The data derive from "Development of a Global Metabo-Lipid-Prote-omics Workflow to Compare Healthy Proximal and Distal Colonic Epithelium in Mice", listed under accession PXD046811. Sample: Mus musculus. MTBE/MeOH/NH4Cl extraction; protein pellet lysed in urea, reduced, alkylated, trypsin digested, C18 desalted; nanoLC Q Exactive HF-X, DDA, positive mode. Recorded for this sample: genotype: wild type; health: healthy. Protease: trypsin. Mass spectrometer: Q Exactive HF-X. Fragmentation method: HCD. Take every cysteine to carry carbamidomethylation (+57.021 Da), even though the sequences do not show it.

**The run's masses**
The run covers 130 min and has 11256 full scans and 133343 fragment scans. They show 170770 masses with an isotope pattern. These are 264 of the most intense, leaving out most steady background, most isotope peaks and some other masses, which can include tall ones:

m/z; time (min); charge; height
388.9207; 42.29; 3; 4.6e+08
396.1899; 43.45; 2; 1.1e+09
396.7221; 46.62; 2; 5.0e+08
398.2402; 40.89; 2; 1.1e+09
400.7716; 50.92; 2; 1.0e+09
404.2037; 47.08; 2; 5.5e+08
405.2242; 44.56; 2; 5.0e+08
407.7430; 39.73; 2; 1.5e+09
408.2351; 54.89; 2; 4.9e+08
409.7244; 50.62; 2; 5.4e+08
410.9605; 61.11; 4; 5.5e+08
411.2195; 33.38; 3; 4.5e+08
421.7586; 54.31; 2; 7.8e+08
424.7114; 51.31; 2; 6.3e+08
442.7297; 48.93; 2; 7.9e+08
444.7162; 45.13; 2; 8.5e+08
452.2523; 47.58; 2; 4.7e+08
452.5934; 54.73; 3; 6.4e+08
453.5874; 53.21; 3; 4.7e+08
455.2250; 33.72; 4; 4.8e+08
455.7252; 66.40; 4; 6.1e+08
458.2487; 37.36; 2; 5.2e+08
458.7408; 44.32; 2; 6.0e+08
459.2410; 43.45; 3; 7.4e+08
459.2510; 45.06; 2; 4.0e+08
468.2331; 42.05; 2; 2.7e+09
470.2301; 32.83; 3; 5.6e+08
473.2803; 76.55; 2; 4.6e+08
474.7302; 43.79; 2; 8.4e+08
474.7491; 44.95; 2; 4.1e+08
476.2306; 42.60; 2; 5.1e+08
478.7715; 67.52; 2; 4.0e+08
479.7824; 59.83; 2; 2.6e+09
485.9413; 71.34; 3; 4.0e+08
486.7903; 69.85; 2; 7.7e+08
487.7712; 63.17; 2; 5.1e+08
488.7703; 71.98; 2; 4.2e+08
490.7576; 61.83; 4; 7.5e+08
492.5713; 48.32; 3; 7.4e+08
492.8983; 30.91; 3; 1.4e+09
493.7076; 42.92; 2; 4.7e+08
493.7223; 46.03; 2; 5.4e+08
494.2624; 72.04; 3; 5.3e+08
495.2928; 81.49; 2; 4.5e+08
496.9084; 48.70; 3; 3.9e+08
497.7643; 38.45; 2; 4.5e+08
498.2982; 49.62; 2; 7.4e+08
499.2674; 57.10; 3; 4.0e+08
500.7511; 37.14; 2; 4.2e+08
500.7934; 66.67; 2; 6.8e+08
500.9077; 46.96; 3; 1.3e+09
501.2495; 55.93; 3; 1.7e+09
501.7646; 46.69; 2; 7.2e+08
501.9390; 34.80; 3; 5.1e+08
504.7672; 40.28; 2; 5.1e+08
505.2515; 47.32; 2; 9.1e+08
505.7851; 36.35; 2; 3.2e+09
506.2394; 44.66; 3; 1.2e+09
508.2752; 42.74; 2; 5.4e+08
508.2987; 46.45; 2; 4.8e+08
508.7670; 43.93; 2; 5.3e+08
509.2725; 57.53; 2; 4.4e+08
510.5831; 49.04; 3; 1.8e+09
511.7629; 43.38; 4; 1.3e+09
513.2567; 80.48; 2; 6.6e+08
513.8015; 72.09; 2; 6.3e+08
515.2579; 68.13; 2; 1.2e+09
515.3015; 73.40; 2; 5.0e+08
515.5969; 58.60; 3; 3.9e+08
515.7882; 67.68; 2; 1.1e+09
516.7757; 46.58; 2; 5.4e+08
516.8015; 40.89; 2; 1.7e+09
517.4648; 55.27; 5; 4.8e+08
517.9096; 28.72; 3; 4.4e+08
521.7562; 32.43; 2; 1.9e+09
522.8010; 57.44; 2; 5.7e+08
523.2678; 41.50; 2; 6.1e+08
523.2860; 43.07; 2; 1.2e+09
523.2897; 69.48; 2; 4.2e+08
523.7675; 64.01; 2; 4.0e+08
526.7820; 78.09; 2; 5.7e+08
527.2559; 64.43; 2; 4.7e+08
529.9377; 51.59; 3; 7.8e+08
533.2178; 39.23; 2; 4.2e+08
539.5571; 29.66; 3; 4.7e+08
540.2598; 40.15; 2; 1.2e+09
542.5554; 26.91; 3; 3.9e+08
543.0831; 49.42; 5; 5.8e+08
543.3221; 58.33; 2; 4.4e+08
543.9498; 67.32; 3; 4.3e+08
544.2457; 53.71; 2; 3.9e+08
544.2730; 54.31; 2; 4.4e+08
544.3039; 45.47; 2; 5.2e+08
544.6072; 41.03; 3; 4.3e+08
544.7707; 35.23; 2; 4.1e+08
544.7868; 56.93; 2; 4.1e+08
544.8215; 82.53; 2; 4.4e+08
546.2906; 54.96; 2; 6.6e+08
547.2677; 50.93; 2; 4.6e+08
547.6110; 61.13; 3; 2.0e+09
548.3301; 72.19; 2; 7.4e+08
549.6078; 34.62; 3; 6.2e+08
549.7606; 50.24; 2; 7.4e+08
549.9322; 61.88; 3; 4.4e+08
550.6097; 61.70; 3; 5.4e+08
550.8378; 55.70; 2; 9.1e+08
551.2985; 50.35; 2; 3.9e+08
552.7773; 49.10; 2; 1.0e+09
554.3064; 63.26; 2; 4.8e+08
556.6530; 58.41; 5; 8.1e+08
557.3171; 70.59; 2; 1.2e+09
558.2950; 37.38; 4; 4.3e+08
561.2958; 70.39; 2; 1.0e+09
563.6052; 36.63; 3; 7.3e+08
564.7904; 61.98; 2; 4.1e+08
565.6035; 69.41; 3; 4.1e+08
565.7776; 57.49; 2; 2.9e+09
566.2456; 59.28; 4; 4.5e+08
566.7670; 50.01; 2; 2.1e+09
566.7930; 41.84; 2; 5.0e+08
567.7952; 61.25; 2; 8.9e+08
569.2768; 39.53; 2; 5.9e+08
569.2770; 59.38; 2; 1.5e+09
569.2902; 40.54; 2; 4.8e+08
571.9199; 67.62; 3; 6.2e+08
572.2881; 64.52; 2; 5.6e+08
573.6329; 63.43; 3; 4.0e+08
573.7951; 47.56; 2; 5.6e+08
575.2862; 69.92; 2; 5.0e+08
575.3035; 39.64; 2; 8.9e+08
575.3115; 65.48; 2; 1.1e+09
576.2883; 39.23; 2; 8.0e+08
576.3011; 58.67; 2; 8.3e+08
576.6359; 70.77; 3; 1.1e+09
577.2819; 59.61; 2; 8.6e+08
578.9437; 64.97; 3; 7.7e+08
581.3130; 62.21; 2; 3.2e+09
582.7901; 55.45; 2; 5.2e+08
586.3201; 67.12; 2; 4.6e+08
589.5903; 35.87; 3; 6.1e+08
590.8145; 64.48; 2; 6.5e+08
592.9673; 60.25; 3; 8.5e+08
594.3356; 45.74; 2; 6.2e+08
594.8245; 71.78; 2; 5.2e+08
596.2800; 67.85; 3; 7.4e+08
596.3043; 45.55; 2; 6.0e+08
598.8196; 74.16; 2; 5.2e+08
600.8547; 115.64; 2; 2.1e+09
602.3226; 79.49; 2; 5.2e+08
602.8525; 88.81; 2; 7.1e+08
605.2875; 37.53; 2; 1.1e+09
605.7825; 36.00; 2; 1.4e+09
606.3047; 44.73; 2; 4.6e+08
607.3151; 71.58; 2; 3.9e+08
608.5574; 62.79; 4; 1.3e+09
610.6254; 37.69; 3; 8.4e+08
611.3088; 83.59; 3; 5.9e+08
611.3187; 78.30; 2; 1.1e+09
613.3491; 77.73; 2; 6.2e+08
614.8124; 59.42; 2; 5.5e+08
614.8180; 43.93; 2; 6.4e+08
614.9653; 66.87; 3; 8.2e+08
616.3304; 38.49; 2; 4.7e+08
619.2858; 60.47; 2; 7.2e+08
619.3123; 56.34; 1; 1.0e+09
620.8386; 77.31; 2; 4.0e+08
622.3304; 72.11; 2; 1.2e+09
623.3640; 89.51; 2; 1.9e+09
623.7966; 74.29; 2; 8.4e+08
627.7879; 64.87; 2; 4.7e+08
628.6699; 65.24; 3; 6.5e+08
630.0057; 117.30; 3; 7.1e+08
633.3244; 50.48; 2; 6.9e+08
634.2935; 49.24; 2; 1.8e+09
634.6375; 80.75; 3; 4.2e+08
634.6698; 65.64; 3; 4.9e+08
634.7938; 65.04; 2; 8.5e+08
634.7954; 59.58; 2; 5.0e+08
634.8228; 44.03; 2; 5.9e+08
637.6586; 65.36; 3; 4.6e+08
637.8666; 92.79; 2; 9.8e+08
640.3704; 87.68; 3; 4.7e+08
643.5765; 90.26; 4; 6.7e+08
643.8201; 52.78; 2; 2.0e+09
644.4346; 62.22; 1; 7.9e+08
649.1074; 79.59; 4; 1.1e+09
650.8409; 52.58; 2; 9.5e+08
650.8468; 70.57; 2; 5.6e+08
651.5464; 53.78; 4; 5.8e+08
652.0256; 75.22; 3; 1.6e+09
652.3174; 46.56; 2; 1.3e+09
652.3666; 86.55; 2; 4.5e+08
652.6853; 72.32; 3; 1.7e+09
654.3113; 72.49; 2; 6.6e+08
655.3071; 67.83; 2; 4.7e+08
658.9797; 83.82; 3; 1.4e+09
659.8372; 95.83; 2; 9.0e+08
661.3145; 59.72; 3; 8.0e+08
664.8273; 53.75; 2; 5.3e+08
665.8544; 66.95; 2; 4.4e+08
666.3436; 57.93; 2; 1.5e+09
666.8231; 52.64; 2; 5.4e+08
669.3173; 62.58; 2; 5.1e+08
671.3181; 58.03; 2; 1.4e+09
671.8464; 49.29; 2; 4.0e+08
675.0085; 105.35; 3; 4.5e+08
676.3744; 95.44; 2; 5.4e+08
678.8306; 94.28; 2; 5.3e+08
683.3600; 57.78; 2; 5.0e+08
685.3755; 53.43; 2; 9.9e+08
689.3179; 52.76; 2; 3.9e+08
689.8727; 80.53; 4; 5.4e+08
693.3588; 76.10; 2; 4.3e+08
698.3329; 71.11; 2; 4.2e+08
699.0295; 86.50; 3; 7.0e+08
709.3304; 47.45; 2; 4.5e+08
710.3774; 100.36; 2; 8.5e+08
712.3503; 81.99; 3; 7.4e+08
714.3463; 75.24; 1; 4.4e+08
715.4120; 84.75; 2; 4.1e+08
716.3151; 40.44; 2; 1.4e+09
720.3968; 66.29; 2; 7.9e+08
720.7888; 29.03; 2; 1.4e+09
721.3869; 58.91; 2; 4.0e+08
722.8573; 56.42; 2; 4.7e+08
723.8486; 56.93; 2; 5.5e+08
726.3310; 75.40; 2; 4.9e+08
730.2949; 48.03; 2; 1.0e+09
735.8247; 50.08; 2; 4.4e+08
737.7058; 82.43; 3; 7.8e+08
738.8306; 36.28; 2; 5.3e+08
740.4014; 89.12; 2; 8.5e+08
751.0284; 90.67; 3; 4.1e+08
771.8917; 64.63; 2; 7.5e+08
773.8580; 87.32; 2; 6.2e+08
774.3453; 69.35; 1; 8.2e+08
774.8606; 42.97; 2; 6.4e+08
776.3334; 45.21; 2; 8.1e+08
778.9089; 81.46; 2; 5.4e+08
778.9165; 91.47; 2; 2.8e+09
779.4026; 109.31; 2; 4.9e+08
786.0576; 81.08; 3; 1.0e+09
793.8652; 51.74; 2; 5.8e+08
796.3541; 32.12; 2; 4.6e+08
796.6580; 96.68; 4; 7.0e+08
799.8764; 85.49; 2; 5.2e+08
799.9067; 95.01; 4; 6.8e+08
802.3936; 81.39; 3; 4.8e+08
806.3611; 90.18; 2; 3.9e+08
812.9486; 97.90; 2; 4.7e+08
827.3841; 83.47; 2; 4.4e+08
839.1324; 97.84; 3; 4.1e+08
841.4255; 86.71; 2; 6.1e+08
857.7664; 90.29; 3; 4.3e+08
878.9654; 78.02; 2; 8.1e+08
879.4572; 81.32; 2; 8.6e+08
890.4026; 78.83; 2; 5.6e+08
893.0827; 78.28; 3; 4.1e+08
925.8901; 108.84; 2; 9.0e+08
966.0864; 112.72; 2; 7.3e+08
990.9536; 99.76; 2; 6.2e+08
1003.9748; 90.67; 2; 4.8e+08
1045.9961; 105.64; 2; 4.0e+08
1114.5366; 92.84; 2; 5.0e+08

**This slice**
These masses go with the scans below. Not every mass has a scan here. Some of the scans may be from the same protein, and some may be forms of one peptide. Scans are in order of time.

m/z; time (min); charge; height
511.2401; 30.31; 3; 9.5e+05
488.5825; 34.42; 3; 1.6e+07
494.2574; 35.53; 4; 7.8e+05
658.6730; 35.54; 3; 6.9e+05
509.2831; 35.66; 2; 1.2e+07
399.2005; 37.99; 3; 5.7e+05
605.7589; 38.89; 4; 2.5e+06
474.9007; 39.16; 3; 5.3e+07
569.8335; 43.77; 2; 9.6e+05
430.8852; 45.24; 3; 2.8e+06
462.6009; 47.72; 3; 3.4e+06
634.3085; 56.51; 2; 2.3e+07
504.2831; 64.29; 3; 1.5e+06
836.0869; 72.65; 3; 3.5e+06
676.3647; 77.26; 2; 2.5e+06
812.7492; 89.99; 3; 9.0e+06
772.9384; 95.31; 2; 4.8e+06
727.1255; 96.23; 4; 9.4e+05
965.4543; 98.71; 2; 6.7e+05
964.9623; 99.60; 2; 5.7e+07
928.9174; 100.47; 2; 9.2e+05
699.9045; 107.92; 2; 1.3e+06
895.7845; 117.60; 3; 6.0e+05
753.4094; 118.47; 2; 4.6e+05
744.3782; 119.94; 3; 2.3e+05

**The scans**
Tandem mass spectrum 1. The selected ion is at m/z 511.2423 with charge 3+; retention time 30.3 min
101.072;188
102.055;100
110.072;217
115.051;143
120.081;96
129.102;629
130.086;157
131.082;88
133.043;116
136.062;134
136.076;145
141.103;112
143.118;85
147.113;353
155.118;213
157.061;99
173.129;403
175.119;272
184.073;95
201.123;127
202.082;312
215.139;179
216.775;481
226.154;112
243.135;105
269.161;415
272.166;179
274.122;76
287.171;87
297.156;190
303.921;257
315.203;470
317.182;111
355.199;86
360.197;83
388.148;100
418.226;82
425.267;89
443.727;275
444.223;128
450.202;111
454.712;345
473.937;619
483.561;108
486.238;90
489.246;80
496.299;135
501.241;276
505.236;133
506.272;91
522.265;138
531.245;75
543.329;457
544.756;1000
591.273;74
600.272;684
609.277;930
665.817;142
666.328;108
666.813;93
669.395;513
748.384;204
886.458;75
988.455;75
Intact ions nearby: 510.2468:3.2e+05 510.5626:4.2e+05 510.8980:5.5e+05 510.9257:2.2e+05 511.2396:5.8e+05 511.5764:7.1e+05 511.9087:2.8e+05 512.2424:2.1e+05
Marked peaks:
147.113 y1 +K
315.203 y3 +PA
669.395 y6 +PKE
886.458 y8 +GC
443.727 y8^2+
501.241 y9^2+ +D
544.756 y10^2+ +S
609.277 y11^2+ +E
665.817 y12^2+ +L
115.051 b2 +GG
202.082 b3 +S
531.245 b6 +LES
129.102 y1-H2O
130.086 y1-NH3
201.123 y2-NH3
600.272 y11-H2O^2+
184.073 b3-H2O
297.156 b4-H2O
505.236 prec-H2O^3+
215.139 internal LE-CO
226.154 internal PK
243.135 internal LE
355.199 internal PKE
102.055 immonium E
133.043 immonium C(cam)
Candidate: GGSLESDGCPKEPAK (prob. 99%)

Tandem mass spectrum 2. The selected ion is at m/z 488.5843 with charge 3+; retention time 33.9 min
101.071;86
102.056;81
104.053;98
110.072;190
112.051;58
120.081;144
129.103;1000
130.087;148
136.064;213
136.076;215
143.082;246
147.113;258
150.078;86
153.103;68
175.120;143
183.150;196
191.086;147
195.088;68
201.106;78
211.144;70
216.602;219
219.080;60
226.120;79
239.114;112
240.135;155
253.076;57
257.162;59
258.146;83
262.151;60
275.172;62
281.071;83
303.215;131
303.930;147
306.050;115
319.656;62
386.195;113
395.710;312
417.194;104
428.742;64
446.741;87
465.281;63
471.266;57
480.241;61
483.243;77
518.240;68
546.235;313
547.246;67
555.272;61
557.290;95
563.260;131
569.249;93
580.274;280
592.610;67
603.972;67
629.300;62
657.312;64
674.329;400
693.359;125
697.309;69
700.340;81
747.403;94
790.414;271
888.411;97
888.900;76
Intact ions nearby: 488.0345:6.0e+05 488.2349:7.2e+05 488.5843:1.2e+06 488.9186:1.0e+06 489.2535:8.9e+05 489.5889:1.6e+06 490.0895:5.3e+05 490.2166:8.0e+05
Marked peaks:
147.113 y1 +K
275.172 y2 +Q
580.274 y5 +SSM
693.359 y6 +L
790.414 y7 +P
395.710 y7^2+
417.194 b3 +RME
546.235 b4 +E
674.329 b5 +K
386.195 b6^2+ +P
129.103 y1-H2O
130.087 y1-NH3
257.162 y2-H2O
258.146 y2-NH3
136.064 b2-NH3^2+
518.240 a4
101.071 immonium Q
102.056 immonium E
104.053 immonium M
Candidate: RMEEKPLSSMQK (prob. 99%)

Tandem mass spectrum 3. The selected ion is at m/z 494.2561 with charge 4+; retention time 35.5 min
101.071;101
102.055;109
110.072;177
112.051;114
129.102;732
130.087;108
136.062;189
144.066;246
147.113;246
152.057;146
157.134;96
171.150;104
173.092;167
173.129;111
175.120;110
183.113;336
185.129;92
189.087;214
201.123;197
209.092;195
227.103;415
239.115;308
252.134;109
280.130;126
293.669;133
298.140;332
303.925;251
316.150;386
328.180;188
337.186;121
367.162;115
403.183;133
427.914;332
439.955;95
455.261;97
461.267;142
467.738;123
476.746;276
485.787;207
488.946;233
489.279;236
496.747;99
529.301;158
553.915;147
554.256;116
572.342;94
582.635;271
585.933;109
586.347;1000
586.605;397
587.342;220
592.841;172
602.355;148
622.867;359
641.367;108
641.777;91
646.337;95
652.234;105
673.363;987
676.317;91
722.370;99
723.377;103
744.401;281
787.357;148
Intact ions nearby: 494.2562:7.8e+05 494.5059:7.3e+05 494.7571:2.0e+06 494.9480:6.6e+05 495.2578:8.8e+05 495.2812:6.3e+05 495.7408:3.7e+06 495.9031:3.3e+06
Marked peaks:
147.113 y1 +K
646.337 y6
485.787 y9^2+ +PVK
529.301 y10^2+ +S
722.370 y13^2+ +EEQ
582.635 y16^3+ +SSK
316.150 b3 +EVS
403.183 b4 +S
129.102 y1-H2O
130.087 y1-NH3
298.140 b3-H2O
102.055 a1
201.123 a2
101.071 immonium Q
Candidate: EVSSKEEQSPVKAEVAEK (prob. 90%)

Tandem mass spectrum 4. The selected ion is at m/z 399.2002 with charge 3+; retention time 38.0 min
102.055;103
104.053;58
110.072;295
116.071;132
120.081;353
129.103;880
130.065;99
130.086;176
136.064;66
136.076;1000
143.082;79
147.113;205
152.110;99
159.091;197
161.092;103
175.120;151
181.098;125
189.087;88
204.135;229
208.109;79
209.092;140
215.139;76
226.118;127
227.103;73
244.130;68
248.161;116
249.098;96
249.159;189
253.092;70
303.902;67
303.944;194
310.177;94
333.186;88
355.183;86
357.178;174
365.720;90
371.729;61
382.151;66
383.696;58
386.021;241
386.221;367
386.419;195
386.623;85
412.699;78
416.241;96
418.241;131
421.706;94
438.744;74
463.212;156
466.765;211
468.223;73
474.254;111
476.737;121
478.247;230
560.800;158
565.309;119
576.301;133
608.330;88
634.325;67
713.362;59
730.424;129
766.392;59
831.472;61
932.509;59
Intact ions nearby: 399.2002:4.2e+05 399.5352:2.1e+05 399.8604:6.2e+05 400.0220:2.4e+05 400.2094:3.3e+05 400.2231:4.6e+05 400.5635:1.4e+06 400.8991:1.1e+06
Marked peaks:
147.113 y1 +K
152.110 y2^2+ +R
418.241 y3 +D
565.309 y4 +F
766.392 y6 +SN
383.696 y6^2+
476.737 y7^2+ +W
244.130 b2 +DK
129.103 y1-H2O
130.086 y1-NH3
468.223 y7-NH3^2+
226.118 b2-H2O
227.103 b2-NH3
120.081 immonium F
159.091 immonium W
Candidate: DKWSNFDRK (prob. 99%)

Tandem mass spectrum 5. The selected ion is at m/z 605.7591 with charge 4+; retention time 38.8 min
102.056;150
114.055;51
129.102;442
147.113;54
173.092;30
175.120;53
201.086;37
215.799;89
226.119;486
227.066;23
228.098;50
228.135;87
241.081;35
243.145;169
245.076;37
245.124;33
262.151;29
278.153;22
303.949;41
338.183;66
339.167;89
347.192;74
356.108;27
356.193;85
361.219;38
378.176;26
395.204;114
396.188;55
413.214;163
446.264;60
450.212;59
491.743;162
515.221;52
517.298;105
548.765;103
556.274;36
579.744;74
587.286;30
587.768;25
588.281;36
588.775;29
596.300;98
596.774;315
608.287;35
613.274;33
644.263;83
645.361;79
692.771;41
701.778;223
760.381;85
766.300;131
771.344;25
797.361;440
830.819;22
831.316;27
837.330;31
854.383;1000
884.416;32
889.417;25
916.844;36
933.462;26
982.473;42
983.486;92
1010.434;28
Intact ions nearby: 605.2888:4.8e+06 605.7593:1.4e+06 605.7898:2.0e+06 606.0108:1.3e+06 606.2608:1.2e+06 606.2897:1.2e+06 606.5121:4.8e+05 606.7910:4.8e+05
Marked peaks:
147.113 y1 +K
347.192 y3 +AE
446.264 y4 +V
517.298 y5 +A
645.361 y7 +GA
760.381 y8 +D
889.417 y9 +E
608.287 b5
771.344 b6 +Y
515.221 b8^2+ +EE
579.744 b9^2+ +E
644.263 b10^2+ +E
701.778 b11^2+ +D
766.300 b12^2+ +E
830.819 b13^2+ +E
916.844 b15^2+ +DG
129.102 y1-H2O
692.771 b11-H2O^2+
102.056 immonium E
831.316 b13^2+ M+1
Candidate: GRQEHYEEEEDEEDGAAVAEK (prob. 99%)

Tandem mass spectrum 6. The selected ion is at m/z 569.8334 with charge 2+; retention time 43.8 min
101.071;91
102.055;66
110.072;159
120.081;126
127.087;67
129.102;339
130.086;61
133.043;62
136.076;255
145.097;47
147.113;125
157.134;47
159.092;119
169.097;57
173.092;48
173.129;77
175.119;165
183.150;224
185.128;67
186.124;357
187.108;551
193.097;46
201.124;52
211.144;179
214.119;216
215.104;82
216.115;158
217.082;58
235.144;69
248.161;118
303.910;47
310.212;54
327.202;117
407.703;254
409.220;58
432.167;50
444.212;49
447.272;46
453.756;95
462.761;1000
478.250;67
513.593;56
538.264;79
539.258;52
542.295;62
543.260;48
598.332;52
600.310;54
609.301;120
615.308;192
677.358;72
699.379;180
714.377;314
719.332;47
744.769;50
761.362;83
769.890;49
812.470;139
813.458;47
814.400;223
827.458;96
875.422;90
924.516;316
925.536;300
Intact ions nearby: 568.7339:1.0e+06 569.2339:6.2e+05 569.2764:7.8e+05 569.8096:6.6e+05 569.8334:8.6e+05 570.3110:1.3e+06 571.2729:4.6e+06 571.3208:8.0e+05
Marked peaks:
147.113 y1 +K
598.332 y6
699.379 y7 +T
812.470 y8 +L
214.119 b2 +NV
327.202 b3 +L
129.102 y1-H2O
130.086 y1-NH3
201.124 y2-NH3
186.124 a2
110.072 immonium H
Candidate: NVLLTSGHVAK (prob. 99%)
Probable second peptide in the scan: DVPIVHTETK (2+), giving b2 215.104, y2 248.161, y4 478.250, y5 615.308, y6 714.377, y7 827.458, y8 924.516

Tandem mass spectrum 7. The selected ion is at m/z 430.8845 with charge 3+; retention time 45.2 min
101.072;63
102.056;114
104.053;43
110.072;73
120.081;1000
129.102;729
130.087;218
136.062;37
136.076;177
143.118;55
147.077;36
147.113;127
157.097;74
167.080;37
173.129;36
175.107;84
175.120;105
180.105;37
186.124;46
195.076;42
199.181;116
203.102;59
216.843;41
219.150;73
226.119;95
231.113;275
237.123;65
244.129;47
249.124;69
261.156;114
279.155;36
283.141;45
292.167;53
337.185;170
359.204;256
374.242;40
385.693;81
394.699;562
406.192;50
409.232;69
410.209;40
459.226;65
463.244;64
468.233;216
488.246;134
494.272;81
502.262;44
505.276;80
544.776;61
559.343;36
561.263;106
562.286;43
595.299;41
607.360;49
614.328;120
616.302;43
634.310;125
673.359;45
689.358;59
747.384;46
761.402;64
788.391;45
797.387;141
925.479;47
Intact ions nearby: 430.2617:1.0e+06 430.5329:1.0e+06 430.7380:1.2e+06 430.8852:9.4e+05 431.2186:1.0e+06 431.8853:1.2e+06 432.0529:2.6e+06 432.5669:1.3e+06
Marked peaks:
147.113 y1 +K
261.156 y2 +N
374.242 y3 +I
505.276 y4 +M
797.387 y6 +YE
925.479 y7 +K
463.244 y7^2+
544.776 y8^2+ +Y
595.299 y9^2+ +T
203.102 b2 +TT
129.102 y1-H2O
130.087 y1-NH3
244.129 y2-NH3
175.107 a2
102.056 immonium E
104.053 immonium M
136.076 immonium Y
Candidate: TTYKYEMINK (prob. 99%)

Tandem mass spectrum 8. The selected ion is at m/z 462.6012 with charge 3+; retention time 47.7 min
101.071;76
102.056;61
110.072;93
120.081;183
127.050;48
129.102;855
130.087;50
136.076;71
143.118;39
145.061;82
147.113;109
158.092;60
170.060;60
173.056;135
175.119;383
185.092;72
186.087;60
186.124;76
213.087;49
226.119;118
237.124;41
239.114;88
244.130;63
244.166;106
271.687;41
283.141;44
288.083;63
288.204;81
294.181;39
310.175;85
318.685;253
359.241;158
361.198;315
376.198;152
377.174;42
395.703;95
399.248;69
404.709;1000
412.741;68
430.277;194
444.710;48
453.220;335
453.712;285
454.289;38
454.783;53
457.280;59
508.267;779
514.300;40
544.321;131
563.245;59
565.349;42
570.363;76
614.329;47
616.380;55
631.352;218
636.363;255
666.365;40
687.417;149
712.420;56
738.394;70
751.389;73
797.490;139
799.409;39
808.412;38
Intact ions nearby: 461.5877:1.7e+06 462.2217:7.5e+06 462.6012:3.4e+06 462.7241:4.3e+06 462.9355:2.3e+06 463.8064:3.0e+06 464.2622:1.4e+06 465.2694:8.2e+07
Marked peaks:
175.119 y1 +R
288.204 y2 +L
359.241 y3 +A
430.277 y4 +A
544.321 y5 +N
631.352 y6 +S
186.124 b2 +GK
457.280 b5 +LTG
570.363 b6 +L
158.092 y1-NH3
614.329 y6-NH3
799.409 y8-NH3
101.071 immonium Q
Candidate: GKLTGLGQSNAALR (prob. 99%)
Probable second peptide in the scan: DGDKFWR (2+), giving b2 173.056, b3 288.083, y2 361.198, y3 508.267, b5 563.245, y4 636.363, y5 751.389, y6 808.412

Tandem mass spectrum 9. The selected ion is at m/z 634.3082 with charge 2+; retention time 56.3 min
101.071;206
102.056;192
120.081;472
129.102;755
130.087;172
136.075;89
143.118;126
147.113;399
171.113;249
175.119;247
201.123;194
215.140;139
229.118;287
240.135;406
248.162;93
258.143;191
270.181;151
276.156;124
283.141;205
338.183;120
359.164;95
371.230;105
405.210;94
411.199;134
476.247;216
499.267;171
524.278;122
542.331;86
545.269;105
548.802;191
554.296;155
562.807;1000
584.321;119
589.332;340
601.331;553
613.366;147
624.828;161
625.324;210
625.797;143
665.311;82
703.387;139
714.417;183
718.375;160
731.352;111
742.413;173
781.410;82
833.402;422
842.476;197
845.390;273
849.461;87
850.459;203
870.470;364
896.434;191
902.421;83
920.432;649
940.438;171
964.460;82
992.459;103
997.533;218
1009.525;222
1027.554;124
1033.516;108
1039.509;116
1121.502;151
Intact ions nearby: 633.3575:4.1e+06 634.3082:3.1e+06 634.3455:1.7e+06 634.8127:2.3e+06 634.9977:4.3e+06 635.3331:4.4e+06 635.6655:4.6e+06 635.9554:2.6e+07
Marked peaks:
147.113 y1 +K
276.156 y2 +E
359.164 b3 +RSD
545.269 b5 +VS
731.352 b6 +W
845.390 b7 +N
992.459 b8 +F
1121.502 b9 +E
129.102 y1-H2O
130.087 y1-NH3
258.143 y2-H2O
405.210 y3-H2O
964.460 a8
625.797 prec-NH3^2+
102.056 immonium E
120.081 immonium F
Candidate: RSDVSWNFEK (prob. 99%)
Probable second peptide in the scan: EKIDFADTVTK (2+), giving y2 248.162, b3 371.230, y7 781.410, y8 896.434, b8 920.432, y9 1009.525

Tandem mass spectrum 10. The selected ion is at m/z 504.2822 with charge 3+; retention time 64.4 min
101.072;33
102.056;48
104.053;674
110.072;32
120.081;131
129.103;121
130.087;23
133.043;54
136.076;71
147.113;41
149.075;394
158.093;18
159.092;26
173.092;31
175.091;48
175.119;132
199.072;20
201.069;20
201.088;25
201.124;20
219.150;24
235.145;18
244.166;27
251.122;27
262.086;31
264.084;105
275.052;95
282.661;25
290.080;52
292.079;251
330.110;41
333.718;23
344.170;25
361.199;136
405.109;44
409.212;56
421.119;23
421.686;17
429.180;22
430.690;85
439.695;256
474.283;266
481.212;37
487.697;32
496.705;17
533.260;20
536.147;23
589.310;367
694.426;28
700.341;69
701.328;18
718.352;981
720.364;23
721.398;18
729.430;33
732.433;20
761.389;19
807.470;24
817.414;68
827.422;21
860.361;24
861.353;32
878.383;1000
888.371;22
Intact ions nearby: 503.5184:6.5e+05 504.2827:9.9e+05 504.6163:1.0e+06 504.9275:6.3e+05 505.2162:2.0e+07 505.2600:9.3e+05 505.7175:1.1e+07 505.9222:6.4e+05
Marked peaks:
147.113 y1 +K
720.364 y6
817.414 y7 +P
409.212 y7^2+
694.426 b7
129.103 y1-H2O
130.087 y1-NH3
282.661 b6-NH3^2+
429.180 internal PMEA
101.072 immonium Q
102.056 immonium E
104.053 immonium M
Candidate: LKGQGPLPMEAIEK (prob. 90%)
Probable second peptide in the scan: MCEDLWR (2+), giving y1 175.119, b2 292.079, y2 361.199, b3 421.119, y3 474.283, b4 536.147, y4 589.310, y5 718.352, y6 878.383

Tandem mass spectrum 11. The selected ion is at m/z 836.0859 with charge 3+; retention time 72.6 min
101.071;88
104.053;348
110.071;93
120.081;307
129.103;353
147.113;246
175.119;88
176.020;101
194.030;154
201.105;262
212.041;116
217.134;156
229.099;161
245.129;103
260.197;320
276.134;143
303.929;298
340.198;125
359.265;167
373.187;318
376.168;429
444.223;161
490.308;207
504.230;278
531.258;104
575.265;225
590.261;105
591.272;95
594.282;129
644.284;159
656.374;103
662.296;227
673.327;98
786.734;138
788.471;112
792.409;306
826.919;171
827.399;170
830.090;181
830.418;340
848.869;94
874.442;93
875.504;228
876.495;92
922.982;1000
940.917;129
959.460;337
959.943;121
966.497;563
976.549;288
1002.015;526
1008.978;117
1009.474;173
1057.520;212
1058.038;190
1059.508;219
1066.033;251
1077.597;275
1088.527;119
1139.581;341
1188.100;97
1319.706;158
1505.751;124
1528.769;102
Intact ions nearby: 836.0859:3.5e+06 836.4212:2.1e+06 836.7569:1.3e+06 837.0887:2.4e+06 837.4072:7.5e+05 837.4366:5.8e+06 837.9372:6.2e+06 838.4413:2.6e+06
Marked peaks:
147.113 y1 +K
260.197 y2 +I
359.265 y3 +V
490.308 y4 +M
788.471 y7 +AQV
875.504 y8 +S
976.549 y9 +T
1077.597 y10 +T
1319.706 y14
1505.751 y16 +GE
874.442 y19^2+ +GGK
922.982 y20^2+ +P
966.497 y21^2+ +S
1002.015 y22^2+ +A
1066.033 y23^2+ +Q
1139.581 y24^2+ +F
1188.100 y25^2+ +P
792.409 y25^3+
229.099 b2 +MP
376.168 b3 +F
504.230 b4 +Q
575.265 b5 +A
662.296 b6 +S
594.282 b12^2+
1008.978 b22^2+
129.103 y1-H2O
1057.520 y23-NH3^2+
644.284 b6-H2O
201.105 a2
830.090 prec-H2O^3+
830.418 prec-NH3^3+
217.134 internal PF-CO
245.129 internal PF
276.134 internal FQ
340.198 internal PGGK
373.187 internal PFQ
444.223 internal PFQA
531.258 internal PFQAS
101.071 immonium Q
104.053 immonium M
120.081 immonium F
1009.474 b22^2+ M+1
Candidate: MPFQASPGGKGEGGGATTSAQVMVIK (prob. 99%)

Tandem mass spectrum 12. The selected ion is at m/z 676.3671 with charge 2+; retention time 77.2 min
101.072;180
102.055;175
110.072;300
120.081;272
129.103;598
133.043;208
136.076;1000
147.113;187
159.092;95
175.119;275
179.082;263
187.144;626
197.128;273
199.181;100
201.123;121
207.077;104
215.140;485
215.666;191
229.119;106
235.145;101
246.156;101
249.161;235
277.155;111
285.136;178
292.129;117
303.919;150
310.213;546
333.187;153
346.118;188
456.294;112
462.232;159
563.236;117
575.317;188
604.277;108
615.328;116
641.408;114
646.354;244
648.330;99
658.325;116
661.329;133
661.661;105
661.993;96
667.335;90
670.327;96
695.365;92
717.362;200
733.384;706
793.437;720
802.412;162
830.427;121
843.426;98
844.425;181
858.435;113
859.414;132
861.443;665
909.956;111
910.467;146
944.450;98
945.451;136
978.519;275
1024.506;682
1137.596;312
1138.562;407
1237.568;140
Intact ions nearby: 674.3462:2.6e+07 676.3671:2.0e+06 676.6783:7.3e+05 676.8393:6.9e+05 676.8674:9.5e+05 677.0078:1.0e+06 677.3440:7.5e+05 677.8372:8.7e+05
Marked peaks:
175.119 y1 +R
246.156 y2 +A
333.187 y3 +S
462.232 y4 +E
575.317 y5 +L
646.354 y6 +A
733.384 y7 +S
861.443 y8 +Q
1024.506 y9 +Y
1137.596 y10 +L
215.140 b2 +LT
843.426 y8-H2O
844.425 y8-NH3
197.128 b2-H2O
310.213 b3-H2O
187.144 a2
249.161 internal LY-CO
277.155 internal LY
292.129 internal YQ
101.072 immonium Q
102.055 immonium E
136.076 immonium Y
Candidate: LTLYQSALESAR (prob. 99%)

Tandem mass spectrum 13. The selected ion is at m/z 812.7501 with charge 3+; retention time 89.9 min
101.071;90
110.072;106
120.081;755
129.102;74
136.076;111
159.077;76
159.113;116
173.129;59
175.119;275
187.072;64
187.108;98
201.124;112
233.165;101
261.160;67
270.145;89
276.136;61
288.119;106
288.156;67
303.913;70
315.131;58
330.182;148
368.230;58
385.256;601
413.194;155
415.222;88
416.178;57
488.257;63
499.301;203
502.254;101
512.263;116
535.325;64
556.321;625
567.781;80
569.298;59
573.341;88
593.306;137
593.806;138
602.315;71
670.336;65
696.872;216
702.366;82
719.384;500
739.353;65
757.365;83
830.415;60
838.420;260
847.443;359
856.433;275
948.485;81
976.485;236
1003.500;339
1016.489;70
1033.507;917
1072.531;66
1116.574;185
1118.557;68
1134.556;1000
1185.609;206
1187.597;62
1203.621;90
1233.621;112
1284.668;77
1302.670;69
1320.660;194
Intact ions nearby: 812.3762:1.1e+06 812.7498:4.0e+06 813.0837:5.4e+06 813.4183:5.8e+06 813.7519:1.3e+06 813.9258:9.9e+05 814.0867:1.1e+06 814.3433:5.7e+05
Marked peaks:
175.119 y1 +R
385.256 y3 +PI
499.301 y4 +N
556.321 y5 +G
719.384 y6 +Y
847.443 y7 +Q
976.485 y8 +E
1033.507 y9 +G
1134.556 y10 +T
567.781 y10^2+
1233.621 y11 +V
1320.660 y12 +S
276.136 b2 +FQ
413.194 b3 +H
512.263 b4 +V
670.336 b6 +GT
757.365 b7 +S
856.433 b8 +V
1003.500 b9 +F
502.254 b9^2+
1203.621 b11 +LS
602.315 b11^2+
702.366 b13^2+ +VT
368.230 y3-NH3
830.415 y7-NH3
1016.489 y9-NH3
739.353 b7-H2O
838.420 b8-H2O
1185.609 b11-H2O
593.306 b11-H2O^2+
1284.668 b12-H2O
159.077 internal GT
159.113 internal SV-CO
173.129 internal LS-CO
187.072 internal GE
187.108 internal SV
201.124 internal LS
233.165 internal FL-CO
261.160 internal FL
270.145 internal TSV-H2O
288.119 internal TGE
288.156 internal TSV
315.131 internal GEQ
416.178 internal TGEQ
101.071 immonium Q
110.072 immonium H
120.081 immonium F
136.076 immonium Y
593.806 b11-H2O^2+ M+1
Candidate: FQHVGTSVFLSVTGEQYGNPIR (prob. 99%)

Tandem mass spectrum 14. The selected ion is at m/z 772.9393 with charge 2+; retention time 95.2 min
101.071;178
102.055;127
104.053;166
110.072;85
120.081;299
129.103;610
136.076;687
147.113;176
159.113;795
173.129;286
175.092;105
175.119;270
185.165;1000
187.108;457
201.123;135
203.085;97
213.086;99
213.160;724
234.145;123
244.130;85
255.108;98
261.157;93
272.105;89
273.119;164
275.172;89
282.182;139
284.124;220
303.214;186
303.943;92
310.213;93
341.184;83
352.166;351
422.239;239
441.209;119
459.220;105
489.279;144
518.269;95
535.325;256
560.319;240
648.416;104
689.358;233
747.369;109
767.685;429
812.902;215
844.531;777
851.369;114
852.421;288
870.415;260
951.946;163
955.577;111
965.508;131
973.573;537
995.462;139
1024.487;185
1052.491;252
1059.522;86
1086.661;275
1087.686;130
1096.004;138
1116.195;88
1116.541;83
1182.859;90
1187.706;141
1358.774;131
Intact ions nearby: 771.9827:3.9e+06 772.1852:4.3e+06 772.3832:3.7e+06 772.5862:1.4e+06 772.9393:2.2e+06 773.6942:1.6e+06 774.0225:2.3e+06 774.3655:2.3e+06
Marked peaks:
147.113 y1 +K
275.172 y2 +Q
422.239 y3 +F
535.325 y4 +L
648.416 y5 +I
844.531 y7 +PV
973.573 y8 +E
1086.661 y9 +I
1187.706 y10 +T
1358.774 y12 +GN
187.108 b2 +SV
244.130 b3 +G
459.220 b5 +NT
129.103 y1-H2O
441.209 b5-H2O
159.113 a2
255.108 internal GNT-H2O
273.119 internal GNT
310.213 internal PVI
101.071 immonium Q
102.055 immonium E
120.081 immonium F
Candidate: SVGNTIEPVILFQK (prob. 99%)

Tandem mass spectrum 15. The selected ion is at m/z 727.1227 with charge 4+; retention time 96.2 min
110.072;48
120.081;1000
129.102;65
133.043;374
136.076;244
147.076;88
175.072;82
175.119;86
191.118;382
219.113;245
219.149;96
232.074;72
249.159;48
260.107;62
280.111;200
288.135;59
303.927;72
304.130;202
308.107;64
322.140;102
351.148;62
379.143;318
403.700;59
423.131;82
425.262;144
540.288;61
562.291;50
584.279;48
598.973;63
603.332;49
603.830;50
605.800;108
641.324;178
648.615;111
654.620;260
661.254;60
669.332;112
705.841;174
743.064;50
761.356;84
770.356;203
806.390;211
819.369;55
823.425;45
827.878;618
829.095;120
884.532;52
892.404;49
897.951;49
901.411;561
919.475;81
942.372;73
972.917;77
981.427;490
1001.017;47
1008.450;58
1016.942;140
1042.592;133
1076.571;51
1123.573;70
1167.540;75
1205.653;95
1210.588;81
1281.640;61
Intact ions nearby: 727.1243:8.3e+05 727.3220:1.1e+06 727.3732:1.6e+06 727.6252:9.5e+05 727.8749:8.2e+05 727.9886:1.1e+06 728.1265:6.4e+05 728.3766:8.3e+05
Marked peaks:
1042.592 y10
1205.653 y11 +Y
603.332 y11^2+
829.095 y23^3+
175.072 b2 +SS
322.140 b3 +F
129.102 y1-H2O
304.130 b3-H2O
147.076 a2
110.072 immonium H
120.081 immonium F
133.043 immonium C(cam)
136.076 immonium Y
603.830 y11^2+ M+1
Candidate: SSFVCVILSHGDEGVIYGTNGPVELKK (prob. 60%)

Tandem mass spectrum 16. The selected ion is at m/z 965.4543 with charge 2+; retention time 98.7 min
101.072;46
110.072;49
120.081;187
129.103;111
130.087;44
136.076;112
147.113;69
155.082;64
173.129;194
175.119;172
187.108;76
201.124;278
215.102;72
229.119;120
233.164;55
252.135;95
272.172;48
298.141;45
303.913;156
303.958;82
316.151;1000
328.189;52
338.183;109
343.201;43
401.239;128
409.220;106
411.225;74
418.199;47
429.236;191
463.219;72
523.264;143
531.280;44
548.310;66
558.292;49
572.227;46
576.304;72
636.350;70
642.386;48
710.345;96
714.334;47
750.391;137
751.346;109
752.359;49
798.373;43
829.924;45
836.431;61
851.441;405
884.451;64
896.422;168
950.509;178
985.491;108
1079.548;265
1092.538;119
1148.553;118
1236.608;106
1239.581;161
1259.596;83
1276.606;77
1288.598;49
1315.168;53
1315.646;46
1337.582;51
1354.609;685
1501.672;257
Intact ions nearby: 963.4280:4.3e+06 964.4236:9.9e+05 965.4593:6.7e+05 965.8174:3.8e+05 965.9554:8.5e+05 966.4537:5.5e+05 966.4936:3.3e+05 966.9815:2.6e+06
Marked peaks:
175.119 y1 +R
338.183 y2 +Y
409.220 y3 +A
523.264 y4 +N
636.350 y5 +L
750.391 y6 +N
851.441 y7 +T
950.509 y8 +V
1079.548 y9 +E
1239.581 y10 +C
1354.609 y11 +N(deam)
1501.672 y12 +F
751.346 y12^2+
201.124 b2 +SL
316.151 b3 +D
429.236 b4 +L
576.304 b5 +F
1337.582 y11-NH3
298.141 b3-H2O
411.225 b4-H2O
558.292 b5-H2O
173.129 a2
401.239 a4
548.310 a5
229.119 internal LD
120.081 immonium F
136.076 immonium Y
Candidate: SLDLFN(deam)CEVTNLNAYR (prob. 99%)

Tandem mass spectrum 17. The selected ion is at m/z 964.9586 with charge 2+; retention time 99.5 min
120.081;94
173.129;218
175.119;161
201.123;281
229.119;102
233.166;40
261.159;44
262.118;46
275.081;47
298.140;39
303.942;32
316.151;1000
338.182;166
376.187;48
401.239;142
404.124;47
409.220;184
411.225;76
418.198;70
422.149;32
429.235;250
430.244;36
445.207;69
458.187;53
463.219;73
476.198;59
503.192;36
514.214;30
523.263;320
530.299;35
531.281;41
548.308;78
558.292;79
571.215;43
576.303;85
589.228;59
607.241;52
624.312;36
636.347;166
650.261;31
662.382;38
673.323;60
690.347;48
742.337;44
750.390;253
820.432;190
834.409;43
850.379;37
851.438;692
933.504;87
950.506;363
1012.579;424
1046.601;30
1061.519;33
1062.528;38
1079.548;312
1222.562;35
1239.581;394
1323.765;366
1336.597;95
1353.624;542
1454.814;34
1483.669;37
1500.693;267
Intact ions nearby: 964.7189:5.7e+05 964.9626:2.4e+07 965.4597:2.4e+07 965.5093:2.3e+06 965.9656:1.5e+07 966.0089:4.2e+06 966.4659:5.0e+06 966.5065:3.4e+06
Compared with scan 16, this peptide measures about 0.99 Da lighter. The peaks in common include that scan's y3, y4, y5, y6, y7, y8, y9 and y10. Shifted by that mass: scan 16's y11 to 1353.624, y12 to 1500.693.
Marked peaks:
175.119 y1 +R
338.182 y2 +Y
409.220 y3 +A
523.263 y4 +N
636.347 y5 +L
750.390 y6 +N
851.438 y7 +T
950.506 y8 +V
1079.548 y9 +E
1239.581 y10 +C
1353.624 y11 +N
1500.693 y12 +F
201.123 b2 +SL
316.151 b3 +D
429.235 b4 +L
576.303 b5 +F
690.347 b6 +N
850.379 b7 +C
834.409 y7-NH3
1062.528 y9-NH3
1222.562 y10-NH3
1336.597 y11-NH3
1483.669 y12-NH3
742.337 y12-NH3^2+
298.140 b3-H2O
411.225 b4-H2O
558.292 b5-H2O
673.323 b6-NH3
173.129 a2
401.239 a4
548.308 a5
229.119 internal LD
233.166 internal LF-CO
261.159 internal LF
262.118 internal FN
275.081 internal NC
376.187 internal DLF
404.124 internal NCE
422.149 internal FNC
503.192 internal NCEV
120.081 immonium F
Candidate: SLDLFNCEVTNLNAYR (prob. 99%)
Probable second peptide in the scan: TSSAEMPTIPLGSAVEAIR (2+), giving b5 476.198, b6 607.241, y10 1012.579, y13 1323.765, y14 1454.814

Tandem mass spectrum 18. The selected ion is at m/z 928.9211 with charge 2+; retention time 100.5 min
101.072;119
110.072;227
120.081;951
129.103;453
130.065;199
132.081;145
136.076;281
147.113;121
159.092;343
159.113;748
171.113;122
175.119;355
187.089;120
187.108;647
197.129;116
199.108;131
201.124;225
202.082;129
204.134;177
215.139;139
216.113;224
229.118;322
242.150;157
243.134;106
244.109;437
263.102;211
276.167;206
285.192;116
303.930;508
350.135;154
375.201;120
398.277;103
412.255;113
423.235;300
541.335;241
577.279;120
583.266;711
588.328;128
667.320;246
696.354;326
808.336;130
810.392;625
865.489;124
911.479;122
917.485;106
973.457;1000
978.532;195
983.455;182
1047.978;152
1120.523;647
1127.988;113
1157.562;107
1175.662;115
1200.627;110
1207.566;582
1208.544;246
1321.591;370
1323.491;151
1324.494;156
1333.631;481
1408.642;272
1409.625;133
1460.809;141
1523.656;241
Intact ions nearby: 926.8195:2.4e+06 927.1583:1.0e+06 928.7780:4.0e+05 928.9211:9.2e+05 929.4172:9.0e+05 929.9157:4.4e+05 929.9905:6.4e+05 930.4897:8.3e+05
Marked peaks:
175.119 y1 +R
276.167 y2 +T
423.235 y3 +F
583.266 y4 +C
696.354 y5 +L
810.392 y6 +N
973.457 y7 +Y
1120.523 y8 +F
1207.566 y9 +S
1321.591 y10 +N
1408.642 y11 +S
1523.656 y12 +D
187.108 b2 +SV
159.113 a2
202.082 internal SN
263.102 internal FD
350.135 internal FDS
120.081 immonium F
136.076 immonium Y
Candidate: SVFDSNSFYNLCFTR (prob. 99%)

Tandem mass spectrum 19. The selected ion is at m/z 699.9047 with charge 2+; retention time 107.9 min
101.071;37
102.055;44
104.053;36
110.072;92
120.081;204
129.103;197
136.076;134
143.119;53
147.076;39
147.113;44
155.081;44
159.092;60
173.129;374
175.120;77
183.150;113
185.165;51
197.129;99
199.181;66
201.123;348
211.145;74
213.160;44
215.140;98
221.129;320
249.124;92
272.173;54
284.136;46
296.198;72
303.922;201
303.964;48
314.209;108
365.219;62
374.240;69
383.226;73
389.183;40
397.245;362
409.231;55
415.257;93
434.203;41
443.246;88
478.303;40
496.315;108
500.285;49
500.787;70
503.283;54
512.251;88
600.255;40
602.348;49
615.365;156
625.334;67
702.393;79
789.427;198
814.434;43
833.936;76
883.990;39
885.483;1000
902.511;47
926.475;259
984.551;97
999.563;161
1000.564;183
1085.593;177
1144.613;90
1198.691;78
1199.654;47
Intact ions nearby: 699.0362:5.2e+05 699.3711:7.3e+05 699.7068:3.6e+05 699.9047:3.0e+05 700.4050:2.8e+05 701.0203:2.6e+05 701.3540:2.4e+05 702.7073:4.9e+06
Marked peaks:
147.113 y1 +K
374.240 y4 +LGG
503.283 y5 +E
602.348 y6 +V
885.483 y8 +PW
443.246 y8^2+
984.551 y9 +V
1085.593 y10 +T
1198.691 y11 +L
201.123 b2 +SI
314.209 b3 +L
415.257 b4 +T
129.103 y1-H2O
296.198 b3-H2O
397.245 b4-H2O
496.315 b5-H2O
173.129 a2
197.129 internal VP
215.140 internal LT
512.251 internal PWVE
625.334 internal PWVEL
102.055 immonium E
159.092 immonium W
Candidate: SILTVPWVELGGK (prob. 99%)

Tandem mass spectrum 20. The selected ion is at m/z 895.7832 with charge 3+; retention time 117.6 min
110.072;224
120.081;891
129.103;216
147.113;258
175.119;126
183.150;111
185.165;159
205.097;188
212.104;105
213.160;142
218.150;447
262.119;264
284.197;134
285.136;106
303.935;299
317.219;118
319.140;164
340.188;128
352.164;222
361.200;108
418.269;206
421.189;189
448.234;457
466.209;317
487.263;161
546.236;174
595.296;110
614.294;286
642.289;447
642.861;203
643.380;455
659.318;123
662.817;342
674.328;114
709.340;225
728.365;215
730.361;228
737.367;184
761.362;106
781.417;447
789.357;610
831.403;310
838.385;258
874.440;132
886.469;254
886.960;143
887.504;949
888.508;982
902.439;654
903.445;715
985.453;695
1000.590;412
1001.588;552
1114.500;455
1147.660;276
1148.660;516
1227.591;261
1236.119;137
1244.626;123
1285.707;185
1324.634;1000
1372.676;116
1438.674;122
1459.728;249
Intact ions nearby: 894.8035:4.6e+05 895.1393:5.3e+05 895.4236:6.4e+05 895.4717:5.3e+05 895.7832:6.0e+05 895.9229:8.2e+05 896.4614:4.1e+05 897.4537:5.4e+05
Marked peaks:
175.119 y1 +R
1459.728 y12
730.361 y12^2+
831.403 b7
285.136 b5-H2O^2+
Candidate: KQNSEMIPVAQPSVMDDIEVWLR (prob. 60%)

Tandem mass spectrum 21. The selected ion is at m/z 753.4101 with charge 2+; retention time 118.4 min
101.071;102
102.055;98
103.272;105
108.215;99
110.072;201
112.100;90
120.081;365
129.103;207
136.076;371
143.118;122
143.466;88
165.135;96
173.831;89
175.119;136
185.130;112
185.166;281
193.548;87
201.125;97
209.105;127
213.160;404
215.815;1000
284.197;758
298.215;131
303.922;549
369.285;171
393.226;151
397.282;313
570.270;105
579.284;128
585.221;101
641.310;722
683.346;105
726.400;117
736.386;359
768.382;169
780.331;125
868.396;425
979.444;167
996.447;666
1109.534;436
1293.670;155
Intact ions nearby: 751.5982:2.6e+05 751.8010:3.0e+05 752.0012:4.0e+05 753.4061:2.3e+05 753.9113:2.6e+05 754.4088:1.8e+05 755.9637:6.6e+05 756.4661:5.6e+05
Marked peaks:
175.119 y1 +R
393.226 y3 +AF
579.284 y5 +AD
868.396 y7 +AW(diox)
996.447 y8 +Q
1109.534 y9 +I
1293.670 y11 +AL
213.160 b2 +VL
284.197 b3 +A
397.282 b4 +L
780.331 y6-NH3
979.444 y8-NH3
185.166 a2
369.285 a4
185.130 internal LA
298.215 internal LAL
101.071 immonium Q
120.081 immonium F
Candidate: VLALIQAW(diox)ADAFR (prob. 90%)

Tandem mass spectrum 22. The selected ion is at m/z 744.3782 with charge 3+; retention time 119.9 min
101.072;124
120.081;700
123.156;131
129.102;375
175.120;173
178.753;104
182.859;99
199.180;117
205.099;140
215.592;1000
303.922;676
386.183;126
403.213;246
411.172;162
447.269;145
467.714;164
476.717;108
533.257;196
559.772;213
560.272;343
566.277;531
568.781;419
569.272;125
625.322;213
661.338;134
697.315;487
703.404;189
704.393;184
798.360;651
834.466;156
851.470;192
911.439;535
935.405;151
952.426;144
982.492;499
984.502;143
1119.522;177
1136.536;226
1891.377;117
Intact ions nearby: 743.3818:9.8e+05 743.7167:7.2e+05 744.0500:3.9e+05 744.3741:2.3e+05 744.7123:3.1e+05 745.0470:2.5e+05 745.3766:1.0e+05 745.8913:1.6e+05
Marked peaks:
175.120 y1 +R
403.213 y3 +PM
566.277 y4 +Y
697.315 y5 +M
798.360 y6 +T
911.439 y7 +L
982.492 y8 +A
952.426 b8
476.717 b8^2+
533.257 b9^2+ +L
1136.536 b10 +A
568.781 b10^2+
625.322 b11^2+ +I
386.183 y3-NH3
411.172 b7-H2O^2+
935.405 b8-NH3
467.714 b8-H2O^2+
1119.522 b10-NH3
559.772 b10-H2O^2+
560.272 b10-NH3^2+
101.072 a1
Candidate: QNEQMHALLAIALTMYPMR (prob. 99%)

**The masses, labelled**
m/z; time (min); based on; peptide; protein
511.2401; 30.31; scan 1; GGSLESDGCPKEPAK; Mecp2
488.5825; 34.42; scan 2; RMEEKPLSSMQK; Golim4
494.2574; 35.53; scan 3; EVSSKEEQSPVKAEVAEK; Map1b
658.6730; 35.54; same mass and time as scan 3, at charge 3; EVSSKEEQSPVKAEVAEK; Map1b
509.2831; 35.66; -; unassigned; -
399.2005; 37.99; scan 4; DKWSNFDRK; Slc9a3
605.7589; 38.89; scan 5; GRQEHYEEEEDEEDGAAVAEK; Golim4
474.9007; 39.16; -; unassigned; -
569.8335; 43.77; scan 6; NVLLTSGHVAK; Csf1r
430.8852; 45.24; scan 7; TTYKYEMINK; Eif3l
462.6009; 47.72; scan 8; GKLTGLGQSNAALR; Golga3
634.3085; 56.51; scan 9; RSDVSWNFEK; Gpx2
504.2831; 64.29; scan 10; LKGQGPLPMEAIEK; Cc2d1a
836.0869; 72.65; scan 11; MPFQASPGGKGEGGGATTSAQVMVIK; Mecp2
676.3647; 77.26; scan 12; LTLYQSALESAR; Cc2d1a
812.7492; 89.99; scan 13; FQHVGTSVFLSVTGEQYGNPIR; Sdf2l1
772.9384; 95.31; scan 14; SVGNTIEPVILFQK; Map1b
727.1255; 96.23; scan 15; SSFVCVILSHGDEGVIYGTNGPVELKK (uncertain); Casp3, if the peptide is right
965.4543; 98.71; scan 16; SLDLFN(deam)CEVTNLNAYR; Anp32a
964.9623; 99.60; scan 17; SLDLFNCEVTNLNAYR; Anp32a
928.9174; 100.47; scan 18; SVFDSNSFYNLCFTR; Ufsp1
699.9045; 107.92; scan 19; SILTVPWVELGGK; Osbpl10 (or a close relative)
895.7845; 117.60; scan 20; KQNSEMIPVAQPSVMDDIEVWLR (uncertain); Tom1l2, if the peptide is right
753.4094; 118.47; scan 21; VLALIQAW(diox)ADAFR; Tom1l2
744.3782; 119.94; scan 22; QNEQMHALLAIALTMYPMR; Eif3l

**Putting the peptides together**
- Scans 1 and 11: 2 peptides of Methyl-CpG-binding protein 2 (Mecp2, Q9Z2D6). These scans cover residues 224-249 and 419-433 of its 484 residues.
- Scans 2 and 5: 2 peptides of Golgi integral membrane protein 4 (Golim4, Q8BXA1). These scans cover residues 265-276 and 628-648 of its 655 residues.
- Scans 3 and 14: 2 peptides of Microtubule-associated protein 1B (Map1b, P14873). These scans cover residues 401-414 and 606-623 of its 2464 residues.
- Scans 7 and 22: 2 peptides of Eukaryotic translation initiation factor 3 subunit L (Eif3l, Q8QZY1). These scans cover residues 353-381 of its 564 residues.
- Scans 10 and 12: 2 peptides of Coiled-coil and C2 domain-containing protein 1A (Cc2d1a, Q8K1A6). These scans cover residues 62-75 and 143-154 of its 943 residues.